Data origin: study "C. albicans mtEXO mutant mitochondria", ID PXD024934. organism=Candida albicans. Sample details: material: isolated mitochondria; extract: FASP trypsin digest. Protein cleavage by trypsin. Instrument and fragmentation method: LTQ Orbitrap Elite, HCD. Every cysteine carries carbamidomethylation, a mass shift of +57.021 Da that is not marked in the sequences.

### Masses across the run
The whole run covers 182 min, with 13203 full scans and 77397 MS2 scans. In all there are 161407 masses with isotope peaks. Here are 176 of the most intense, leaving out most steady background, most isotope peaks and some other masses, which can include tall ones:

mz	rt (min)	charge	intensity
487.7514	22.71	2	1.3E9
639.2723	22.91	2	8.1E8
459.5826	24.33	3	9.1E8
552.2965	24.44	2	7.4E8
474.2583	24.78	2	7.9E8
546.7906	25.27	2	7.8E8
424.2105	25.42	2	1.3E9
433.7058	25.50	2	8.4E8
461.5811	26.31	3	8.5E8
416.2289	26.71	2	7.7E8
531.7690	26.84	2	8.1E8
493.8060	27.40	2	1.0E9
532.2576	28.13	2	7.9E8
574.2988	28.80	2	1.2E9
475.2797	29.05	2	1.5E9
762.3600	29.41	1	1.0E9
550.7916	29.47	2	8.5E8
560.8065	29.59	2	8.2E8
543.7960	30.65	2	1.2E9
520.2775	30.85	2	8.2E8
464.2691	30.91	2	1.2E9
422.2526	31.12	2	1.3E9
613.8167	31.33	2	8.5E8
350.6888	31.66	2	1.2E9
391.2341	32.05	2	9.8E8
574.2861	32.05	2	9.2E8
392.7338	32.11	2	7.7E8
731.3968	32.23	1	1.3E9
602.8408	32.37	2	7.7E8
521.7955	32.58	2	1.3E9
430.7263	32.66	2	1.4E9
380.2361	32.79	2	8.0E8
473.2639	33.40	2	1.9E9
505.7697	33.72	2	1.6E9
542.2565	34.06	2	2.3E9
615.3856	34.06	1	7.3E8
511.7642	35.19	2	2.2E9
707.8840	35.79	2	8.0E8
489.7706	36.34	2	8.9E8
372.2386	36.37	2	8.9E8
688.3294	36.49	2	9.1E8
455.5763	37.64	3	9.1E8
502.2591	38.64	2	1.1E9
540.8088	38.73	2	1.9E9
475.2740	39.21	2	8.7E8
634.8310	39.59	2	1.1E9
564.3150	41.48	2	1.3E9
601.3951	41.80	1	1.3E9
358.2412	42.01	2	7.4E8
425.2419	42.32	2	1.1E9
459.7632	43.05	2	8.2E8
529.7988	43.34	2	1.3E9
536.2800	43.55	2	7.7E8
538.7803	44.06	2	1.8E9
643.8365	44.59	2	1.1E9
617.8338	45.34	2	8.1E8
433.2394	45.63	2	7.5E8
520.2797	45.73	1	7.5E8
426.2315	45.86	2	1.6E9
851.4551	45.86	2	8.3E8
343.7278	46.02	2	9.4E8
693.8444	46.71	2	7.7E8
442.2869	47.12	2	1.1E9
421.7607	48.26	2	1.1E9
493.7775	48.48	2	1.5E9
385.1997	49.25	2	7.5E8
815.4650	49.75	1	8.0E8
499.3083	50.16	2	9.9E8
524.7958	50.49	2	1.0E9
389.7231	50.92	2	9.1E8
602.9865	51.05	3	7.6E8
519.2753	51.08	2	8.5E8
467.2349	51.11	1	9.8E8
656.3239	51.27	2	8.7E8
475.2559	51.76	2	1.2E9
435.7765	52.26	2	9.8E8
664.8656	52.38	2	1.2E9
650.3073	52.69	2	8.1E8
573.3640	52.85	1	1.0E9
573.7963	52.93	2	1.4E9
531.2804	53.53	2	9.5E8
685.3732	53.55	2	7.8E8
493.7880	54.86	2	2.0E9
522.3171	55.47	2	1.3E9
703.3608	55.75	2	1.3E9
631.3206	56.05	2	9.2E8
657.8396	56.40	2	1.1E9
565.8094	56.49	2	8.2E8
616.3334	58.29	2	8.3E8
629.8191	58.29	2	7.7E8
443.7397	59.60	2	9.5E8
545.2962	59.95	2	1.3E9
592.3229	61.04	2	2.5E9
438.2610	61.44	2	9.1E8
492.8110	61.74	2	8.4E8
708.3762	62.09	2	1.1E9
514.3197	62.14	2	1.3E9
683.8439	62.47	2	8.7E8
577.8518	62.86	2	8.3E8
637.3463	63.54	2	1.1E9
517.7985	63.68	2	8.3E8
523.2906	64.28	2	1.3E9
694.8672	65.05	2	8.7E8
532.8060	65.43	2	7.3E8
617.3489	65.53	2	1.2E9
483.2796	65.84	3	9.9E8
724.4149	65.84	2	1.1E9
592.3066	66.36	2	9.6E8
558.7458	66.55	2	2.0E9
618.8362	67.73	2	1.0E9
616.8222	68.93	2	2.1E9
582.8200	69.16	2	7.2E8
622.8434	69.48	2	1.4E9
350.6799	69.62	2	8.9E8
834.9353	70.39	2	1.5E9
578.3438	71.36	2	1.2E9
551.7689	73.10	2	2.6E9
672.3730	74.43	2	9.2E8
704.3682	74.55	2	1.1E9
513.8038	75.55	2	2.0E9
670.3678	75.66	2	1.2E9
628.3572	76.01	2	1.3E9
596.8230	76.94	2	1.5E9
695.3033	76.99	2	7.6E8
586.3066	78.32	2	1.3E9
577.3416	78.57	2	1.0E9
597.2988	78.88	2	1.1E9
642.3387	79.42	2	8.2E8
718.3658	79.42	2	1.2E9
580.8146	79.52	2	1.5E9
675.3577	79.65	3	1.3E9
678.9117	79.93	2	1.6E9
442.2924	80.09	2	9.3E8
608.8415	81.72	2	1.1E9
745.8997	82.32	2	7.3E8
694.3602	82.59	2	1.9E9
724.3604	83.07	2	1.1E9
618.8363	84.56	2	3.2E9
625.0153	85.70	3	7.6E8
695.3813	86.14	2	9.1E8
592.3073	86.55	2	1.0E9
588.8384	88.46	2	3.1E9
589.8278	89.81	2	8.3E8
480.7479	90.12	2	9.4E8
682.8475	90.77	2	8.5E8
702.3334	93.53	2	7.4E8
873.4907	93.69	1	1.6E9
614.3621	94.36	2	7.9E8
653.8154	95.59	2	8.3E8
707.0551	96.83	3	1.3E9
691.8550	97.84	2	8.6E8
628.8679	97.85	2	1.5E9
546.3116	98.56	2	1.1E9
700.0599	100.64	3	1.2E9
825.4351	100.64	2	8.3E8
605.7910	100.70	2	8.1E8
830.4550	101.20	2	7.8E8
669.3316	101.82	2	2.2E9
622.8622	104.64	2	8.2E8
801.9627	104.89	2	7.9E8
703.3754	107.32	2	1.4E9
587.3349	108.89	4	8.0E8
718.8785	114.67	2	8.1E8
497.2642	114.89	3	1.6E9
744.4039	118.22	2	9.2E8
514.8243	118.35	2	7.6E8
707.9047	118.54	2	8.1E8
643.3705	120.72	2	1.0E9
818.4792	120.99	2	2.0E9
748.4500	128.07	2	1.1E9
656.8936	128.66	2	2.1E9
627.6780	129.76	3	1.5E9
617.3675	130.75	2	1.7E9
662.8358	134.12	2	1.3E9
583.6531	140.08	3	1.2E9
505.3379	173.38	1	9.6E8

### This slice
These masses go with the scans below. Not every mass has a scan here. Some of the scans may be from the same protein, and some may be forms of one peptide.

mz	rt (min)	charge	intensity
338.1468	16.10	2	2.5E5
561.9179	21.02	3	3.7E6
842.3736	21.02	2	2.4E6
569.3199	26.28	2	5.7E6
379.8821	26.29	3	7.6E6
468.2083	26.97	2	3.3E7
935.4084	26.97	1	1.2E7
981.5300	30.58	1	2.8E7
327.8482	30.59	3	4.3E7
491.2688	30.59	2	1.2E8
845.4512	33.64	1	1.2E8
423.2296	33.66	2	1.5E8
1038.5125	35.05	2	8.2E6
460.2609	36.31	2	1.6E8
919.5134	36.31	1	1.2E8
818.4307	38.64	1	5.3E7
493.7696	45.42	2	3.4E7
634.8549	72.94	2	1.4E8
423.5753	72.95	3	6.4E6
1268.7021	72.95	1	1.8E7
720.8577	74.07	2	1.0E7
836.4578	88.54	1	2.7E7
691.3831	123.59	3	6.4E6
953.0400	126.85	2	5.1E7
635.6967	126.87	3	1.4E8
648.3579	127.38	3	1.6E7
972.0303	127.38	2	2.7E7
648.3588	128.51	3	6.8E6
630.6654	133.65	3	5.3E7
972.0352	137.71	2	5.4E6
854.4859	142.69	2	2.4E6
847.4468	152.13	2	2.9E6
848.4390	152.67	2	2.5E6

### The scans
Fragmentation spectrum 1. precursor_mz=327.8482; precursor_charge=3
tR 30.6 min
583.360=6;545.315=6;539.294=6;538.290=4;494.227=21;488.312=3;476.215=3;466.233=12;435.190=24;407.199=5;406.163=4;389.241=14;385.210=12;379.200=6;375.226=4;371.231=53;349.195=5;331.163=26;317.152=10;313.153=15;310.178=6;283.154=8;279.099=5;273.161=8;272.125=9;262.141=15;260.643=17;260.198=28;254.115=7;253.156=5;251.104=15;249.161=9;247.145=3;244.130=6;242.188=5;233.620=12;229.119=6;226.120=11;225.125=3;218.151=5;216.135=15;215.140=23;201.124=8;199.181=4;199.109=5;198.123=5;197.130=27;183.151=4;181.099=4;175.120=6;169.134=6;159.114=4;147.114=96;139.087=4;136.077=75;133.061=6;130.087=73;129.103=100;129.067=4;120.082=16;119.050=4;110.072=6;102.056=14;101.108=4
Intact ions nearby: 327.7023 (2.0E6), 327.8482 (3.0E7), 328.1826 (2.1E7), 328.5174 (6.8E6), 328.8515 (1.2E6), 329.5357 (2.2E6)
Leading candidate: SKDYVELK (prob. 99%)
Source protein: Prohibitin (PHB2, Q5AND0)
What each peak is:
y1+	147.11
y2+	260.20
y3+	389.24
y4+	488.31
b2+	216.14
b3+	331.16
b4+	494.23
y1-H2O+	129.10
y1-NH3+	130.09
y2-H2O+	242.19
y3-H2O+	371.23
b2-H2O+	198.12
b2-NH3+	199.11
b3-H2O+	313.15
b4-H2O+	476.22
a4+	466.23
internal VE-CO	201.12
internal VE	229.12
internal KD	244.13
internal DY-CO	251.10
internal DY	279.10
immonium K	101.11
immonium E	102.06
immonium Y	136.08

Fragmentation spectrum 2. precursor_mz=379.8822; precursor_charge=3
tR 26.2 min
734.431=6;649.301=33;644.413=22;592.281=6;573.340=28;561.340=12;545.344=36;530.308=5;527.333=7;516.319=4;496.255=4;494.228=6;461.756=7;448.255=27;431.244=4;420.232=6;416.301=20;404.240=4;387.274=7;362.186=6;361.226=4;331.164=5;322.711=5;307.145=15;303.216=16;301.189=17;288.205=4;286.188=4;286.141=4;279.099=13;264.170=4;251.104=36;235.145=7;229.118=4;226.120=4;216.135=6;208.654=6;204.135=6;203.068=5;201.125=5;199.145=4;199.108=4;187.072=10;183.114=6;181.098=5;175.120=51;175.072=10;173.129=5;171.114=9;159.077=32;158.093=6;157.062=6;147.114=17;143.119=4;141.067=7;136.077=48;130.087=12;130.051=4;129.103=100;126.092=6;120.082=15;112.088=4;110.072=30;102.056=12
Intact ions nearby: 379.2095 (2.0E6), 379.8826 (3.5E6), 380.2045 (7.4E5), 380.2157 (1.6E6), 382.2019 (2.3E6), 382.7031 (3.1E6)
Compared with scan 1, this peptide measures about 156.10 Da heavier. The peaks in common include that scan's b2+, b3+ and b4+. Moved by the same mass: scan 1's y1+ to 303.22 (y2+ here), y2+ to 416.30 (y3+ here), y3+ to 545.34 (y4+ here), y4+ to 644.41 (y5+ here).
Leading candidate: SKDYVELKR (prob. 99%)
Source protein: Prohibitin (PHB2, Q5AND0)
What each peak is:
y1+	175.12
y2+	303.22
y3+	416.30
y3++	208.65
y4+	545.34
y5+	644.41
y5++	322.71
y6++	404.24
y7++	461.76
b2+	216.14
b3+	331.16
b4+	494.23
y1-NH3+	158.09
y2-NH3+	286.19
y4-H2O+	527.33
y4-H2O++	264.17
b2-NH3+	199.11
immonium E	102.06
immonium R-NH3	112.09
immonium Y	136.08

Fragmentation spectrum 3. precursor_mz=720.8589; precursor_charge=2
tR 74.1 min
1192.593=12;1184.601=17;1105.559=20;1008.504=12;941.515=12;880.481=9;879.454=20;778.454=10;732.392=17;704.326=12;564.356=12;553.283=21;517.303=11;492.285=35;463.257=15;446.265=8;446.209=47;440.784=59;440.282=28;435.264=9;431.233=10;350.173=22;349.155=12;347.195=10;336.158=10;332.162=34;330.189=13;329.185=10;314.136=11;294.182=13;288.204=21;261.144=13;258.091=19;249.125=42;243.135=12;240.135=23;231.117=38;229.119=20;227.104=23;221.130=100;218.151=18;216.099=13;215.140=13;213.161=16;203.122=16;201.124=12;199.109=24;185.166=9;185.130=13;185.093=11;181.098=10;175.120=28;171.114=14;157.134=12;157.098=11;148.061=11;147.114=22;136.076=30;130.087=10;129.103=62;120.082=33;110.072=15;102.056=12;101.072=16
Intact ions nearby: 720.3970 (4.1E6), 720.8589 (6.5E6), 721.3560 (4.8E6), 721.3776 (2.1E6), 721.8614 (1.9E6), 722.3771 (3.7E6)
Leading candidate: TFSPEFSQAVEAK (prob. 99%)
Source protein: Prohibitin (PHB2, Q5AND0)
What each peak is:
y1+	147.11
y2+	218.15
y3+	347.20
y4+	446.27
y5+	517.30
y7+	732.39
y8+	879.45
y9+	1008.50
y10+	1105.56
y10++	553.28
y11+	1192.59
b2+	249.13
b3+	336.16
y1-H2O+	129.10
y1-NH3+	130.09
y2-NH3+	201.12
y3-H2O+	329.19
y8-H2O++	431.23
b2-H2O+	231.12
a2+	221.13
internal SPE	314.14
internal FSP	332.16
immonium Q	101.07
immonium E	102.06
immonium F	120.08

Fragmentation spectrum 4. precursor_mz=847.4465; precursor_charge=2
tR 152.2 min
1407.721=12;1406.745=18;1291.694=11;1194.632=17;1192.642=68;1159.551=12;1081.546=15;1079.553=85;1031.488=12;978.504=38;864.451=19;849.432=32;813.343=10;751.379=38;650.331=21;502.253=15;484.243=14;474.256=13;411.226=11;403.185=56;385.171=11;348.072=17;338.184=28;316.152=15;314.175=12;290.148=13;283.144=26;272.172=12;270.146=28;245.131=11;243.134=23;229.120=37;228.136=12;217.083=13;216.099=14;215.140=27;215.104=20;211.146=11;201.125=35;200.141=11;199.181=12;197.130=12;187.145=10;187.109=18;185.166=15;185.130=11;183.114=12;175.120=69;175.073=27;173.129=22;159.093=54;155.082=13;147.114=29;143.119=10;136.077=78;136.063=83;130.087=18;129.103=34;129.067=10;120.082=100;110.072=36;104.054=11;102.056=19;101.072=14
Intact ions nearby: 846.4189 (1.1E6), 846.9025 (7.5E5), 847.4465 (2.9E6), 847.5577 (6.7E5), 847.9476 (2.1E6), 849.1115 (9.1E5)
Leading candidate: SSIDVLTNLTNFVDR (prob. 99%)
Source protein: Gef2p (GEF2, A0A1D8PS75)
What each peak is:
y1+	175.12
y2+	290.15
y5+	650.33
y6+	751.38
y8+	978.50
y9+	1079.55
y10+	1192.64
y12+	1406.75
b2+	175.07
b4+	403.19
b5+	502.25
b3-H2O+	270.15
b4-H2O+	385.17
b5-H2O+	484.24
a5+	474.26
internal SID	316.15
immonium F	120.08

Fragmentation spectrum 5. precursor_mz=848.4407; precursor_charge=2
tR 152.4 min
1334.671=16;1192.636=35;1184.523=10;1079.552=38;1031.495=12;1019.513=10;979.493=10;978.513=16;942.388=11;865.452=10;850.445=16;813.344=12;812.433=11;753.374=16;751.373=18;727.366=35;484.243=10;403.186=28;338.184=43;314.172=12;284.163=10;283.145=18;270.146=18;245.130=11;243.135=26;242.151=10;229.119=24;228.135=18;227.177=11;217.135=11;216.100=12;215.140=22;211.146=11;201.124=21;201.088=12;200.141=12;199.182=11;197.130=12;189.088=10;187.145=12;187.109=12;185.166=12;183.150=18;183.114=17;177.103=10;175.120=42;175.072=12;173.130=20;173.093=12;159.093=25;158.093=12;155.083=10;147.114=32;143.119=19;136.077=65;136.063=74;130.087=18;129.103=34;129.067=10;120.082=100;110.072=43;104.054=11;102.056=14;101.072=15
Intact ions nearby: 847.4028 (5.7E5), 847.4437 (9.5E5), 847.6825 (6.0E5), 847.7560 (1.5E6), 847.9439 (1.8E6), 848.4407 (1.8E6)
Leading candidate: SSIDVLTNLTNFVDR as its M+2 isotope (prob. 90%)
Source protein: Gef2p (GEF2, A0A1D8PS75)
What each peak is:
y1+	175.12
y6+	751.37
y8+	978.51
y9+	1079.55
y10+	1192.64
b2+	175.07
b4+	403.19
y1-NH3+	158.09
b3-H2O+	270.15
b5-H2O+	484.24
b8-H2O+	812.43
immonium F	120.08

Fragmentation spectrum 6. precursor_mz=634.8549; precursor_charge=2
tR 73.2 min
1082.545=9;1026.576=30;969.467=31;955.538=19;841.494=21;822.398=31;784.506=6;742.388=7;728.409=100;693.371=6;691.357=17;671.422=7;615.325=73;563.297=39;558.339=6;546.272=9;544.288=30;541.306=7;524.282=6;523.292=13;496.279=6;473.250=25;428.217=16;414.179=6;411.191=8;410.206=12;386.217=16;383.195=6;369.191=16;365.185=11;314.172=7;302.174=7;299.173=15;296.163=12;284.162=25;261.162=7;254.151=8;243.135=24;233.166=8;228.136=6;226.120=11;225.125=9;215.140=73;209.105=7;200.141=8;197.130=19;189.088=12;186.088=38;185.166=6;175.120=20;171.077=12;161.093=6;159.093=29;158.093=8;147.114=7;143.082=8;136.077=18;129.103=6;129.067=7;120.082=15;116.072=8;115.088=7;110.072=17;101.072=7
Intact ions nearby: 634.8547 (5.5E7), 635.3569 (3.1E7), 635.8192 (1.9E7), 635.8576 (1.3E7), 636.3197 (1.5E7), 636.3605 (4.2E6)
Leading candidate: EIANILAASPNR (prob. 99%)
Source protein: Prohibitin (PHB2, Q5AND0)
What each peak is:
y1+	175.12
y3+	386.22
y4+	473.25
y5+	544.29
y6+	615.33
y7+	728.41
y8+	841.49
y9+	955.54
y10+	1026.58
b2+	243.14
b3+	314.17
b4+	428.22
b5+	541.31
y1-NH3+	158.09
y3-NH3+	369.19
b2-H2O+	225.13
b3-H2O+	296.16
b4-H2O+	410.21
b4-NH3+	411.19
b5-H2O+	523.29
a2+	215.14
internal AA-CO	115.09
internal AA	143.08
internal AN	186.09
internal NI-CO	200.14
internal NI	228.14
internal IAN	299.17

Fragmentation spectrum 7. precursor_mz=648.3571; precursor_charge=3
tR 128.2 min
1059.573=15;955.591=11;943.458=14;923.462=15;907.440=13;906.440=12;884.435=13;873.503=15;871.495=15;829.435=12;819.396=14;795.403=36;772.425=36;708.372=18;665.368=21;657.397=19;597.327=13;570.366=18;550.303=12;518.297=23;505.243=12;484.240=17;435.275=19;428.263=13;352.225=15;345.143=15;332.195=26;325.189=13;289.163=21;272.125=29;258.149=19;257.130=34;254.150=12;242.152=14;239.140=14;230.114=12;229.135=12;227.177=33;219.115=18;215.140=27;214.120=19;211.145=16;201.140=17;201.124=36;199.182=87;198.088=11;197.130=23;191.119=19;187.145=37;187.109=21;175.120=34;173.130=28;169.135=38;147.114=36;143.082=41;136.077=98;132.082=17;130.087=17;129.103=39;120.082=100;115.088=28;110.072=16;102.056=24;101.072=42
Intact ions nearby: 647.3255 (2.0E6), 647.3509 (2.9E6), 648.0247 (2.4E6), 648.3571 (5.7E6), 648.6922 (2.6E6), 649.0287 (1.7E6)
Leading candidate: AAELSVALQSTVDSPLNVK as its M+1 isotope (prob. 90%)
Source protein: Cytochrome b-c1 complex subunit 2, mitochondrial (QCR2, P83782)
What each peak is:
y1+	147.11
y5+	570.37
y6+	657.40
y7+	772.43
y8+	871.50
y10+	1059.57
b2+	143.08
b3+	272.13
y1-H2O+	129.10
y1-NH3+	130.09
a2+	115.09
immonium Q	101.07
immonium E	102.06

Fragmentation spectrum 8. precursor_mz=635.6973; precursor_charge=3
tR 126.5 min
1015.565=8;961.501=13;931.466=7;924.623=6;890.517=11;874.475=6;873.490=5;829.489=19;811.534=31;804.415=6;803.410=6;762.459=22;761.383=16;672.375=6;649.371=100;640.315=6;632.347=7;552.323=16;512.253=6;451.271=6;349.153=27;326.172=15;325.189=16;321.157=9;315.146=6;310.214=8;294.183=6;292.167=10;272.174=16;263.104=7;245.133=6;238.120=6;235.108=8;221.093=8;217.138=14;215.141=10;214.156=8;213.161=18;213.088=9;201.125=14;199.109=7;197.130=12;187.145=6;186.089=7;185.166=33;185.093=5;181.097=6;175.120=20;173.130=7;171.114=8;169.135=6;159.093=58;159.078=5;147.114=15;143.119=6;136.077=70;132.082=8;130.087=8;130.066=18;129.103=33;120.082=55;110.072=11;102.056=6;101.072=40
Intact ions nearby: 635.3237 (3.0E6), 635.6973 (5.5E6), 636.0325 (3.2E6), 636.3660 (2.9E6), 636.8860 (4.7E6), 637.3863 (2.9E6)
Leading candidate: VLYKPDIWQLPTIYR (prob. 99%)
Source protein: Prohibitin (PHB2, Q5AND0)
What each peak is:
y1+	175.12
y3+	451.27
y4+	552.32
y5+	649.37
y5++	325.19
y6+	762.46
y7+	890.52
b2+	213.16
b7+	829.49
b8+	1015.57
y2-NH3+	321.16
y5-NH3+	632.35
y7-NH3+	873.49
a2+	185.17
internal PT-CO	171.11
internal PT-H2O	181.10
internal PD-CO	185.09
internal TI-CO	187.15
internal TI-H2O	197.13
internal PT	199.11
internal PD	213.09
internal TI	215.14
internal YK	292.17
internal WQ	315.15
internal PDI	326.17
internal PDIW	512.25
internal PDIWQ	640.32
immonium Q	101.07
immonium Y	136.08
immonium W	159.09

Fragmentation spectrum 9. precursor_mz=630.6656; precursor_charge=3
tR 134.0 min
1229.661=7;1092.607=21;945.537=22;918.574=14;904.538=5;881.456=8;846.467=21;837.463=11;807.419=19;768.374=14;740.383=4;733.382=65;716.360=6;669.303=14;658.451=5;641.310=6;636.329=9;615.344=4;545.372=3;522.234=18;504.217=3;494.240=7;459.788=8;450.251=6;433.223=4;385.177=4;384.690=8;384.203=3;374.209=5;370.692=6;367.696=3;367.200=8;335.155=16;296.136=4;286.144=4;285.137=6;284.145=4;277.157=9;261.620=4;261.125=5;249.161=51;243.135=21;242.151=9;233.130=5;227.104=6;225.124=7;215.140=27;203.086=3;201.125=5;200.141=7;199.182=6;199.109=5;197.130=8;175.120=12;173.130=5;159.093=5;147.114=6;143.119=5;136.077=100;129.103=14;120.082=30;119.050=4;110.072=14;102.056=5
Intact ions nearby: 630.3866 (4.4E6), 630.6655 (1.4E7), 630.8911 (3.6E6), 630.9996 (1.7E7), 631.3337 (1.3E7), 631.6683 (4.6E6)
Leading candidate: IYPEGTHFVIPWFQR (prob. 99%)
Source protein: Prohibitin (PHB2, Q5AND0)
What each peak is:
y1+	175.12
y3+	450.25
y4+	636.33
y5+	733.38
y6+	846.47
y7+	945.54
y8+	1092.61
y9+	1229.66
y13++	807.42
b2+	277.16
b3+	374.21
y3-NH3+	433.22
y5-NH3+	716.36
a2+	249.16
internal PE-CO	199.11
internal PE	227.10
internal YP-CO	233.13
internal YP	261.13
internal HF	285.14
internal GTH	296.14
internal HFV	384.20
internal PEGT	385.18
internal PEGTH	522.23
internal PEGTHF	669.30
immonium E	102.06
immonium H	110.07
immonium F	120.08
immonium Y	136.08
immonium W	159.09

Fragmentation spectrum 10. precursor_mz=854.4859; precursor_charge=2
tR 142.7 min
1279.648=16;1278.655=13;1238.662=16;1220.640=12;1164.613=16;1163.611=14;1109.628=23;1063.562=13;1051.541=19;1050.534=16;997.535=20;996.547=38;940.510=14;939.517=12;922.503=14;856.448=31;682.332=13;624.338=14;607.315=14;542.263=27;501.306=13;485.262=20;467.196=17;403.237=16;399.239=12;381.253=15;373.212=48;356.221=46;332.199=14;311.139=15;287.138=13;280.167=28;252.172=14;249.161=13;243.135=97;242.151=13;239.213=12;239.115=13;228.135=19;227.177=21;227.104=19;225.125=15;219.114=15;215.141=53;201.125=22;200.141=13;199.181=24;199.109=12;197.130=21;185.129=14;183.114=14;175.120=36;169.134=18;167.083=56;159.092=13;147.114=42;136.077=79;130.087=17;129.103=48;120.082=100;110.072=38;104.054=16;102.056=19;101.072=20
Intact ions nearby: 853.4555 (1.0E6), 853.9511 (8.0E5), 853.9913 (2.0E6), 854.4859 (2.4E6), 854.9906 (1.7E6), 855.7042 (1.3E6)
Leading candidate: no reliable match

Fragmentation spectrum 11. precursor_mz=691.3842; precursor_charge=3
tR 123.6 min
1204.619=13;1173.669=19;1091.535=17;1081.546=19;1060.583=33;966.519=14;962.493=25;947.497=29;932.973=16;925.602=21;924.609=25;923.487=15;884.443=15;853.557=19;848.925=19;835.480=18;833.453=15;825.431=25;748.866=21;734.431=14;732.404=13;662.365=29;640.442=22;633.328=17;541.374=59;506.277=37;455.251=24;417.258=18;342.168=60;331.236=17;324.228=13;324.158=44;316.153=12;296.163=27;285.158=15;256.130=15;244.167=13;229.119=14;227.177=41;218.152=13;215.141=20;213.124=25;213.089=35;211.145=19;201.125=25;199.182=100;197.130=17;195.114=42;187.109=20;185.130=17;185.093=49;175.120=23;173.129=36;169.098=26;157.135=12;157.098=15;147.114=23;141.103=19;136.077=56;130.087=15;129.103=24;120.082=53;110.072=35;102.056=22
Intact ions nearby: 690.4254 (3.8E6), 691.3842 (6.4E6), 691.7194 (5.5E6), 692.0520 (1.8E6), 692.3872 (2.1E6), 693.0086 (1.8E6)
Leading candidate: IILDN[Deamidated]DTLLLNTVTDNRK (prob. 90%)
Source protein: Prohibitin (PHB2, Q5AND0)
What each peak is:
y1+	147.11
y3+	417.26
y6+	732.40
y7+	833.45
y8+	947.50
y9+	1060.58
y10+	1173.67
y16++	923.49
b2+	227.18
y1-H2O+	129.10
y1-NH3+	130.09
a2+	199.18
internal VTD	316.15

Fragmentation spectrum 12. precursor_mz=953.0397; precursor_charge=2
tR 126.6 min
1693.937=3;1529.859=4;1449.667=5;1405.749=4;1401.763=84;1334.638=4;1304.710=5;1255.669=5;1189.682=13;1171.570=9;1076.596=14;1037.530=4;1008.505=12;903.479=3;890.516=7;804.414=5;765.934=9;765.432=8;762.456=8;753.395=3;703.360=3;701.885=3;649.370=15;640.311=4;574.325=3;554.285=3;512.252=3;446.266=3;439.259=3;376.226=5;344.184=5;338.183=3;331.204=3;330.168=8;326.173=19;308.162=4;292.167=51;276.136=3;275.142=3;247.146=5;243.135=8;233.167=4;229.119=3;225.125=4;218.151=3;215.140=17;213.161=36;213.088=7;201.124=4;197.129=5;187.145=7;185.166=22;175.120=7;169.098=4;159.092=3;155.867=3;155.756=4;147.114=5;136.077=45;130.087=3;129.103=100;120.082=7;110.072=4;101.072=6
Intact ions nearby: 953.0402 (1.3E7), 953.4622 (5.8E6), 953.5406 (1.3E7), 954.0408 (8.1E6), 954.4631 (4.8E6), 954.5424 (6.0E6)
Same neutral mass as scan 8, in a different charge state and at about the same time. Shared peaks include that scan's b2+, y1+, y5+, y6+ and y7+.
Leading candidate: VLYKPDIWQLPTIYR (prob. 99%)
Source protein: Prohibitin (PHB2, Q5AND0)
What each peak is:
y1+	175.12
y2+	338.18
y5+	649.37
y6+	762.46
y7+	890.52
y8+	1076.60
y9+	1189.68
y10+	1304.71
y11+	1401.76
y12+	1529.86
y12++	765.43
b2+	213.16
b3+	376.23
a2+	185.17
internal TI-CO	187.15
internal TI-H2O	197.13
internal DI-CO	201.12
internal PD	213.09
internal TI	215.14
internal DI	229.12
internal YK	292.17
internal PDI	326.17
internal PDIW	512.25
internal PDIWQ	640.31
internal PDIWQL	753.40
immonium Q	101.07
immonium Y	136.08
immonium W	159.09
y12++ iso1	765.93
Further peaks fit a co-eluting peptide: ELTLDYYGFTEQDLAK/2 at m/z 953.46, with y1+ 147.11, y2+ 218.15, b2+ 243.14, b3+ 344.18, y4+ 446.27, y5+ 574.33, y7+ 804.41, y9+ 1008.51, y10+ 1171.57, y11+ 1334.64, y12+ 1449.67

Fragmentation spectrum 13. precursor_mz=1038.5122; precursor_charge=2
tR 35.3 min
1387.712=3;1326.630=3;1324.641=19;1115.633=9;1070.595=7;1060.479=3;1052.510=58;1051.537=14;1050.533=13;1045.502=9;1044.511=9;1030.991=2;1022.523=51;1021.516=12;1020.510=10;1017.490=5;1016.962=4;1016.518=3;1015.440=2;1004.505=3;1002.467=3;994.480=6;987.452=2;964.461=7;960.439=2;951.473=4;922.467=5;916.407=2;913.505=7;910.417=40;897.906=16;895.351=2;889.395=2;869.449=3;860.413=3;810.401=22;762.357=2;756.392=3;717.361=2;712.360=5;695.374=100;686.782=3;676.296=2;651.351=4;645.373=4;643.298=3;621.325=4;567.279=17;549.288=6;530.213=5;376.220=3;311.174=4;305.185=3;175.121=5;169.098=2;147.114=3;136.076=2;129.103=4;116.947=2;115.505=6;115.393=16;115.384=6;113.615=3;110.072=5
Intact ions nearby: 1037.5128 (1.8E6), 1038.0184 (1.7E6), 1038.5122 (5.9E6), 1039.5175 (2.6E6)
Leading candidate: unknown

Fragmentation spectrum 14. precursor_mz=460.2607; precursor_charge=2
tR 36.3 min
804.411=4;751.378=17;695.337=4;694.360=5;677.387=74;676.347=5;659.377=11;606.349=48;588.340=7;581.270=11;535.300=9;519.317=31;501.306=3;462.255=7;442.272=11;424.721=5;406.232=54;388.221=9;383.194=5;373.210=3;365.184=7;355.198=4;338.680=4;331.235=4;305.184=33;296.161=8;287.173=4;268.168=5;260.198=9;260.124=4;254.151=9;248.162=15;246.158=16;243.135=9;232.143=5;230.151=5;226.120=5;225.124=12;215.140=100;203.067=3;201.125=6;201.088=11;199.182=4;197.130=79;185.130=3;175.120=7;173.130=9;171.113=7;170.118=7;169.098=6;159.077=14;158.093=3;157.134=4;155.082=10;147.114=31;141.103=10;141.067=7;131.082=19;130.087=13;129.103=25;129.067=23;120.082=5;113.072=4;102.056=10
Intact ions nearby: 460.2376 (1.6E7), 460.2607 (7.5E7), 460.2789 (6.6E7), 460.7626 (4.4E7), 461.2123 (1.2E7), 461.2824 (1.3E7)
Leading candidate: EIASLTGTK (prob. 99%)
Source protein: Prohibitin (PHB2, Q5AND0)
What each peak is:
y1+	147.11
y2+	248.16
y3+	305.18
y4+	406.23
y5+	519.32
y6+	606.35
y7+	677.39
b2+	243.14
y1-H2O+	129.10
y1-NH3+	130.09
y2-H2O+	230.15
y3-H2O+	287.17
y4-H2O+	388.22
y5-H2O+	501.31
y6-H2O+	588.34
y7-H2O+	659.38
b2-H2O+	225.12
b3-H2O+	296.16
b4-H2O+	383.19
a1+	102.06
a2+	215.14
internal AS-CO	131.08
internal AS-H2O	141.07
internal IA-CO	157.13
internal AS	159.08
internal SL-CO	173.13
internal IA	185.13
internal SL	201.13
internal TGT	260.12
internal ASLT	373.21

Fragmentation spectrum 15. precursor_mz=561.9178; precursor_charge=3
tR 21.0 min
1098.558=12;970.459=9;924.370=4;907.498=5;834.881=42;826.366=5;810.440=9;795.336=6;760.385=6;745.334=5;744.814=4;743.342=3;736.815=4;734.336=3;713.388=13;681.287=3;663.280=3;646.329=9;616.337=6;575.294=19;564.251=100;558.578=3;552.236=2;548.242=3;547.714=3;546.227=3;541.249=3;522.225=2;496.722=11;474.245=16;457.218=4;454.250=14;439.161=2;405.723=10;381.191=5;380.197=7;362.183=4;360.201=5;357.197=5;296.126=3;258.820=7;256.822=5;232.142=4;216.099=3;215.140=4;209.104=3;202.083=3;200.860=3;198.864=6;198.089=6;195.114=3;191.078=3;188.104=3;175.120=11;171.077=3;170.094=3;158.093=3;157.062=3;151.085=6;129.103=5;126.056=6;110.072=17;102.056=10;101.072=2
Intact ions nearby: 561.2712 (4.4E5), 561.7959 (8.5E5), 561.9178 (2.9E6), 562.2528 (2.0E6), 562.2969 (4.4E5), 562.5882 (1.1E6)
Leading candidate: EIHADDNENATNQGR (prob. 99%)
Source protein: Gef2p (GEF2, A0A1D8PS75)
What each peak is:
y1+	175.12
y2+	232.14
y3+	360.20
y4+	474.25
y5+	575.29
y6+	646.33
y7+	760.39
b3+	380.20
b6+	681.29
b7+	795.34
b8+	924.37
y1-NH3+	158.09
y4-NH3+	457.22
y7-NH3+	743.34
b3-H2O+	362.18
b5-H2O+	548.24
b6-H2O+	663.28
b10-H2O++	546.23
a1+	102.06
a2+	215.14
internal HADD	439.16
immonium Q	101.07
immonium H	110.07

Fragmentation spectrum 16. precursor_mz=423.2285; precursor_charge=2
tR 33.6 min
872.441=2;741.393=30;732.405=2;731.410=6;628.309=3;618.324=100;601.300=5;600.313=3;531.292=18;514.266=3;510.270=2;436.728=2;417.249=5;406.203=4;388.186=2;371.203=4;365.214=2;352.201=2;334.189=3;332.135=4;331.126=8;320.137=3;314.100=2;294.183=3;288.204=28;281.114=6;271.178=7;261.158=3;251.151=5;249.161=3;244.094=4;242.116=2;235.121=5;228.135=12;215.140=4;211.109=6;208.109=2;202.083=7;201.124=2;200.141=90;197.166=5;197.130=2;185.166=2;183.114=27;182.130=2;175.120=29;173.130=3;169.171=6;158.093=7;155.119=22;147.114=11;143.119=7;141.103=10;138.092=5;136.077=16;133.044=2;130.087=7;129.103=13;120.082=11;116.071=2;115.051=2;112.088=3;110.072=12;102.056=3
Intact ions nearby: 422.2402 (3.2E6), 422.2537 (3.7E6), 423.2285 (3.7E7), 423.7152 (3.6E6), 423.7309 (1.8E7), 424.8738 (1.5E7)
Leading candidate: NLSNELR (prob. 99%)
Source protein: Prohibitin (PHB2, Q5AND0)
What each peak is:
y1+	175.12
y2+	288.20
y3+	417.25
y4+	531.29
y5+	618.32
y6+	731.41
b2+	228.14
y1-NH3+	158.09
y2-NH3+	271.18
y4-NH3+	514.27
y5-H2O+	600.31
y5-NH3+	601.30
b2-NH3+	211.11
a2+	200.14
internal LS-CO	173.13
internal LS-H2O	183.11
internal LS	201.12
internal SN	202.08
internal NE	244.09
internal SNE	331.13
immonium E	102.06
immonium R-NH3	112.09

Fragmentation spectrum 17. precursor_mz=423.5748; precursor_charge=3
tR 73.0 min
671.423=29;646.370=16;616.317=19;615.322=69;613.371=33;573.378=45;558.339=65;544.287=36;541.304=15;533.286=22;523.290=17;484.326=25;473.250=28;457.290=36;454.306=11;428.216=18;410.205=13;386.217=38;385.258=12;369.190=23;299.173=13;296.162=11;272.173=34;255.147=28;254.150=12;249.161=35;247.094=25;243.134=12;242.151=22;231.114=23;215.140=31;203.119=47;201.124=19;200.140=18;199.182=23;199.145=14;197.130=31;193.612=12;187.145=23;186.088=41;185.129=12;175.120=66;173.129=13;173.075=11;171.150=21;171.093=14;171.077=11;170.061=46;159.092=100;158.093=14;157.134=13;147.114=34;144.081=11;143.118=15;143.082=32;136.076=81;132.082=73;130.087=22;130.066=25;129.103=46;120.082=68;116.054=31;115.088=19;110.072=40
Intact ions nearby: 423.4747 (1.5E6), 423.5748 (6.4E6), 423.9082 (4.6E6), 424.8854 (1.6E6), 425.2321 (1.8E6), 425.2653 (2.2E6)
Same neutral mass as scan 6, at another charge and at about the same time. Shared peaks include scan 6's b2+, b4+, b5+, y1+, y3+, y4+, y5+ and y6+.
Leading candidate: EIANILAASPNR (prob. 90%)
Source protein: Prohibitin (PHB2, Q5AND0)
What each peak is:
y1+	175.12
y3+	386.22
y3++	193.61
y4+	473.25
y5+	544.29
y6+	615.32
b2+	243.13
b4+	428.22
b5+	541.30
y1-NH3+	158.09
y3-NH3+	369.19
b3-H2O+	296.16
b4-H2O+	410.21
b5-H2O+	523.29
a2+	215.14
internal IAN	299.17

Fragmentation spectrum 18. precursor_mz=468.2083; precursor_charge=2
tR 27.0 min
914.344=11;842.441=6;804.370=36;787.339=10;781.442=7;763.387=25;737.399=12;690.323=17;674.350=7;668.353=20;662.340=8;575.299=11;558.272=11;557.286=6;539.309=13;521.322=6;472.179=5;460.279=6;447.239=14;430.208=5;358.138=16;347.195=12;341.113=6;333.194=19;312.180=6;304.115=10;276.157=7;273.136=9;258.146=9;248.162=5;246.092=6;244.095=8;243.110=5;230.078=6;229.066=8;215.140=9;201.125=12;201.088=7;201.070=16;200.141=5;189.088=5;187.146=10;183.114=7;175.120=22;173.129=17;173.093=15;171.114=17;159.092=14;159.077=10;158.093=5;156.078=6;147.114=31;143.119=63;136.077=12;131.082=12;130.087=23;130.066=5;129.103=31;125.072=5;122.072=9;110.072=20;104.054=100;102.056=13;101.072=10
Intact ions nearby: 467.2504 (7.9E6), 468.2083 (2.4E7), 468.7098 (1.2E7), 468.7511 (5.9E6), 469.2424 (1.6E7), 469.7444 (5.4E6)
Leading candidate: MNDQNWK (prob. 99%)
Source protein: Prohibitin (PHB2, Q5AND0)
What each peak is:
y1+	147.11
y2+	333.19
y3+	447.24
y4+	575.30
y5+	690.32
y6+	804.37
b2+	246.09
y1-H2O+	129.10
y1-NH3+	130.09
y3-NH3+	430.21
y4-H2O+	557.29
y4-NH3+	558.27
y6-NH3+	787.34
b2-NH3+	229.07
internal NDQ	358.14
internal NDQN	472.18
immonium Q	101.07
immonium M	104.05
immonium W	159.09

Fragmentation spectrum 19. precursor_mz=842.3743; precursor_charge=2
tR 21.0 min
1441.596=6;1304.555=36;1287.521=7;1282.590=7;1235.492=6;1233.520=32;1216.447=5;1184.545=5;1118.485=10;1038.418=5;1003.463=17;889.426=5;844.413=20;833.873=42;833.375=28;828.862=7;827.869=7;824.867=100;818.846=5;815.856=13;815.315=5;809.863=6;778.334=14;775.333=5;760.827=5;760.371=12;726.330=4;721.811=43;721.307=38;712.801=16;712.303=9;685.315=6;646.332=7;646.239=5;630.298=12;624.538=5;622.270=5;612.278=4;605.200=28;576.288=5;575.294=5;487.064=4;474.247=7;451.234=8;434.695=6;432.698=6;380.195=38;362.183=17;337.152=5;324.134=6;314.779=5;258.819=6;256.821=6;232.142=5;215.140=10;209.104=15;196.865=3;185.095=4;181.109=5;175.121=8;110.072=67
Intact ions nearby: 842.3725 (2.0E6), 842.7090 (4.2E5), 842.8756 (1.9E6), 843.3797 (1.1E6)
Same neutral mass as scan 15, in a different charge state and at about the same time. Recurring here: that scan's b3+, y1+, y2+, y4+, y5+, y6+ and y7+.
Leading candidate: EIHADDNENATNQGR (prob. 99%)
Source protein: Gef2p (GEF2, A0A1D8PS75)
What each peak is:
y1+	175.12
y2+	232.14
y4+	474.25
y5+	575.29
y6+	646.33
y7+	760.37
y8+	889.43
y9+	1003.46
y10+	1118.49
y11+	1233.52
y12+	1304.56
y13+	1441.60
y13++	721.31
b3+	380.20
b4+	451.23
b9+	1038.42
y12-NH3+	1287.52
y13-H2O++	712.30
y13-NH3++	712.80
b3-H2O+	362.18
a2+	215.14
prec-H2O++	833.38
prec-NH3++	833.87
internal HA-CO	181.11
internal HA	209.10
internal HAD	324.13
immonium H	110.07
y13++ iso1	721.81

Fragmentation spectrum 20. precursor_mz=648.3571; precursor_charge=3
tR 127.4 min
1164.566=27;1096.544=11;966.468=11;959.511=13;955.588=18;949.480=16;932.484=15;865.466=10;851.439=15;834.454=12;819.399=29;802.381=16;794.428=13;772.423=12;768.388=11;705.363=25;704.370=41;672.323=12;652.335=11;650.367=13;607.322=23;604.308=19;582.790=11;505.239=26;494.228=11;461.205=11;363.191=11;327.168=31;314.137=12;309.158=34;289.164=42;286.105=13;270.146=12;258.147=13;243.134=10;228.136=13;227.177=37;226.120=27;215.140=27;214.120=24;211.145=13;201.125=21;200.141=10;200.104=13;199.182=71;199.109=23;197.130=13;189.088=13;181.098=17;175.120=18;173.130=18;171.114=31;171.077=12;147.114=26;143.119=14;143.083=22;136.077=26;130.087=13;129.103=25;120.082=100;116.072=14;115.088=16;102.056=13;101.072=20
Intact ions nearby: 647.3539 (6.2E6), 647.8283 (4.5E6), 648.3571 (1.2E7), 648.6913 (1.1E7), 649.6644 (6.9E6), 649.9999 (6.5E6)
Leading candidate: IILDNDTLLLNTVTDNR (prob. 99%)
Source protein: Prohibitin (PHB2, Q5AND0)
What each peak is:
y1+	175.12
y2+	289.16
y4+	505.24
y5+	604.31
y6+	705.36
y7+	819.40
y8+	932.48
b2+	227.18
b7-NH3+	768.39
a2+	199.18

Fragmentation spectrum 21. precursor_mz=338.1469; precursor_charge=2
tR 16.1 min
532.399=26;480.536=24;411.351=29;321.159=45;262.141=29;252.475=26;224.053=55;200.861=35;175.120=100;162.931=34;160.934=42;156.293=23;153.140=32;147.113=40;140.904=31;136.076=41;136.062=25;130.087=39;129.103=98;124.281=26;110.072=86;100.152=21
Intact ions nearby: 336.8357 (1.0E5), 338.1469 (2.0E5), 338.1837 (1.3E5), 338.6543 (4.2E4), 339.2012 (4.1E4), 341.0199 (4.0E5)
Leading candidate: no peptide assigned

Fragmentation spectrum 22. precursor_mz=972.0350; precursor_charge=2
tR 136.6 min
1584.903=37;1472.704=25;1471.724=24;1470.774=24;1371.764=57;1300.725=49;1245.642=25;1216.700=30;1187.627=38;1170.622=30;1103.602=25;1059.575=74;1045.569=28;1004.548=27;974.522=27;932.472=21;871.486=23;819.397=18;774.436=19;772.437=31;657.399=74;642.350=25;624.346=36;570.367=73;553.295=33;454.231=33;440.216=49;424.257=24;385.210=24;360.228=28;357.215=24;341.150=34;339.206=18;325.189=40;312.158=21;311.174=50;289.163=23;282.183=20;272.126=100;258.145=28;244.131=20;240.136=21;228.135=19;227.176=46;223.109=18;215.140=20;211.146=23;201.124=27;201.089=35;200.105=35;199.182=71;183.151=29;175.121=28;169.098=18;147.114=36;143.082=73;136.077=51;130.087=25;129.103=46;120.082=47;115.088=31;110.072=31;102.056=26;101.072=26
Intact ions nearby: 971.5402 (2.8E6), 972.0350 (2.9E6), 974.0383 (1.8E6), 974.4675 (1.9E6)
Leading candidate: AAELSVALQSTVDSPLNVK as its M+1 isotope (prob. 90%)
Source protein: Cytochrome b-c1 complex subunit 2, mitochondrial (QCR2, P83782)
What each peak is:
y1+	147.11
y3+	360.23
y5+	570.37
y6+	657.40
y7+	772.44
y8+	871.49
y10+	1059.58
y11+	1187.63
y12+	1300.73
y13+	1371.76
b2+	143.08
b3+	272.13
b4+	385.21
b7+	642.35
y1-H2O+	129.10
y1-NH3+	130.09
b5-H2O+	454.23
b6-H2O+	553.30
b7-H2O+	624.35
a2+	115.09
a3+	244.13
a4+	357.22
internal PL-CO	183.15
internal AE	201.09
internal LS	201.12
internal PL	211.15
internal LN	228.14
internal SVA-H2O	240.14
internal SVA	258.15
internal PLN	325.19
internal PLNV	424.26
immonium Q	101.07
immonium E	102.06

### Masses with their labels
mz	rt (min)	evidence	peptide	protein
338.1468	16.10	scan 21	unlabelled	-
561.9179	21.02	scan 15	EIHADDNENATNQGR	GEF2
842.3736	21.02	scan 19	EIHADDNENATNQGR	GEF2
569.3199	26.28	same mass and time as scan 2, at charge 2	SKDYVELKR	PHB2
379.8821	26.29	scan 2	SKDYVELKR	PHB2
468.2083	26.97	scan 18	MNDQNWK	PHB2
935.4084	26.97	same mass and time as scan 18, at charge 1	MNDQNWK	PHB2
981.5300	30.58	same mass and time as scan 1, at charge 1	SKDYVELK	PHB2
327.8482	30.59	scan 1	SKDYVELK	PHB2
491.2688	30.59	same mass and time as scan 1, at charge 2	SKDYVELK	PHB2
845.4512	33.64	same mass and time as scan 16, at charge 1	NLSNELR	PHB2
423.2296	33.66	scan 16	NLSNELR	PHB2
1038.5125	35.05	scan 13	unlabelled	-
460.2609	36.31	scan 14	EIASLTGTK	PHB2
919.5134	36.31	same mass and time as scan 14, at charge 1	EIASLTGTK	PHB2
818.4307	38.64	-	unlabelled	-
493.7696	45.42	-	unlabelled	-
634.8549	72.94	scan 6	EIANILAASPNR	PHB2
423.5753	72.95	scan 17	EIANILAASPNR	PHB2
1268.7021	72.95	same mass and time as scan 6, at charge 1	EIANILAASPNR	PHB2
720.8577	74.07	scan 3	TFSPEFSQAVEAK	PHB2
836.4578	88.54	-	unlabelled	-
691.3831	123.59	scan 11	IILDN[Deamidated]DTLLLNTVTDNRK	PHB2
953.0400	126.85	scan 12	VLYKPDIWQLPTIYR	PHB2
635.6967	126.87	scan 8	VLYKPDIWQLPTIYR	PHB2
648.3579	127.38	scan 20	IILDNDTLLLNTVTDNR	PHB2
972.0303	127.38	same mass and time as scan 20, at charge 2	IILDNDTLLLNTVTDNR	PHB2
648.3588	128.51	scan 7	AAELSVALQSTVDSPLNVK as its M+1 isotope	QCR2
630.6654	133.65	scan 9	IYPEGTHFVIPWFQR	PHB2
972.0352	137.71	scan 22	AAELSVALQSTVDSPLNVK as its M+1 isotope	QCR2
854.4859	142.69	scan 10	unlabelled	-
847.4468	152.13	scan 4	SSIDVLTNLTNFVDR	GEF2
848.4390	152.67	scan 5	SSIDVLTNLTNFVDR as its M+2 isotope	GEF2

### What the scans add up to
- Scans 1, 2, 3, 6, 8, 9, 11, 12, 14, 16, 17, 18 and 20: 11 peptides of Prohibitin (PHB2, Q5AND0). These scans cover residues 1-14, 78-92, 104-112, 123-137, 203-215, 260-268 and 274-303 of its 303 residues.
- Scans 4, 5, 15 and 19: 2 peptides of Gef2p (GEF2, A0A1D8PS75). These scans cover residues 196-210 and 794-808 of its 859 residues.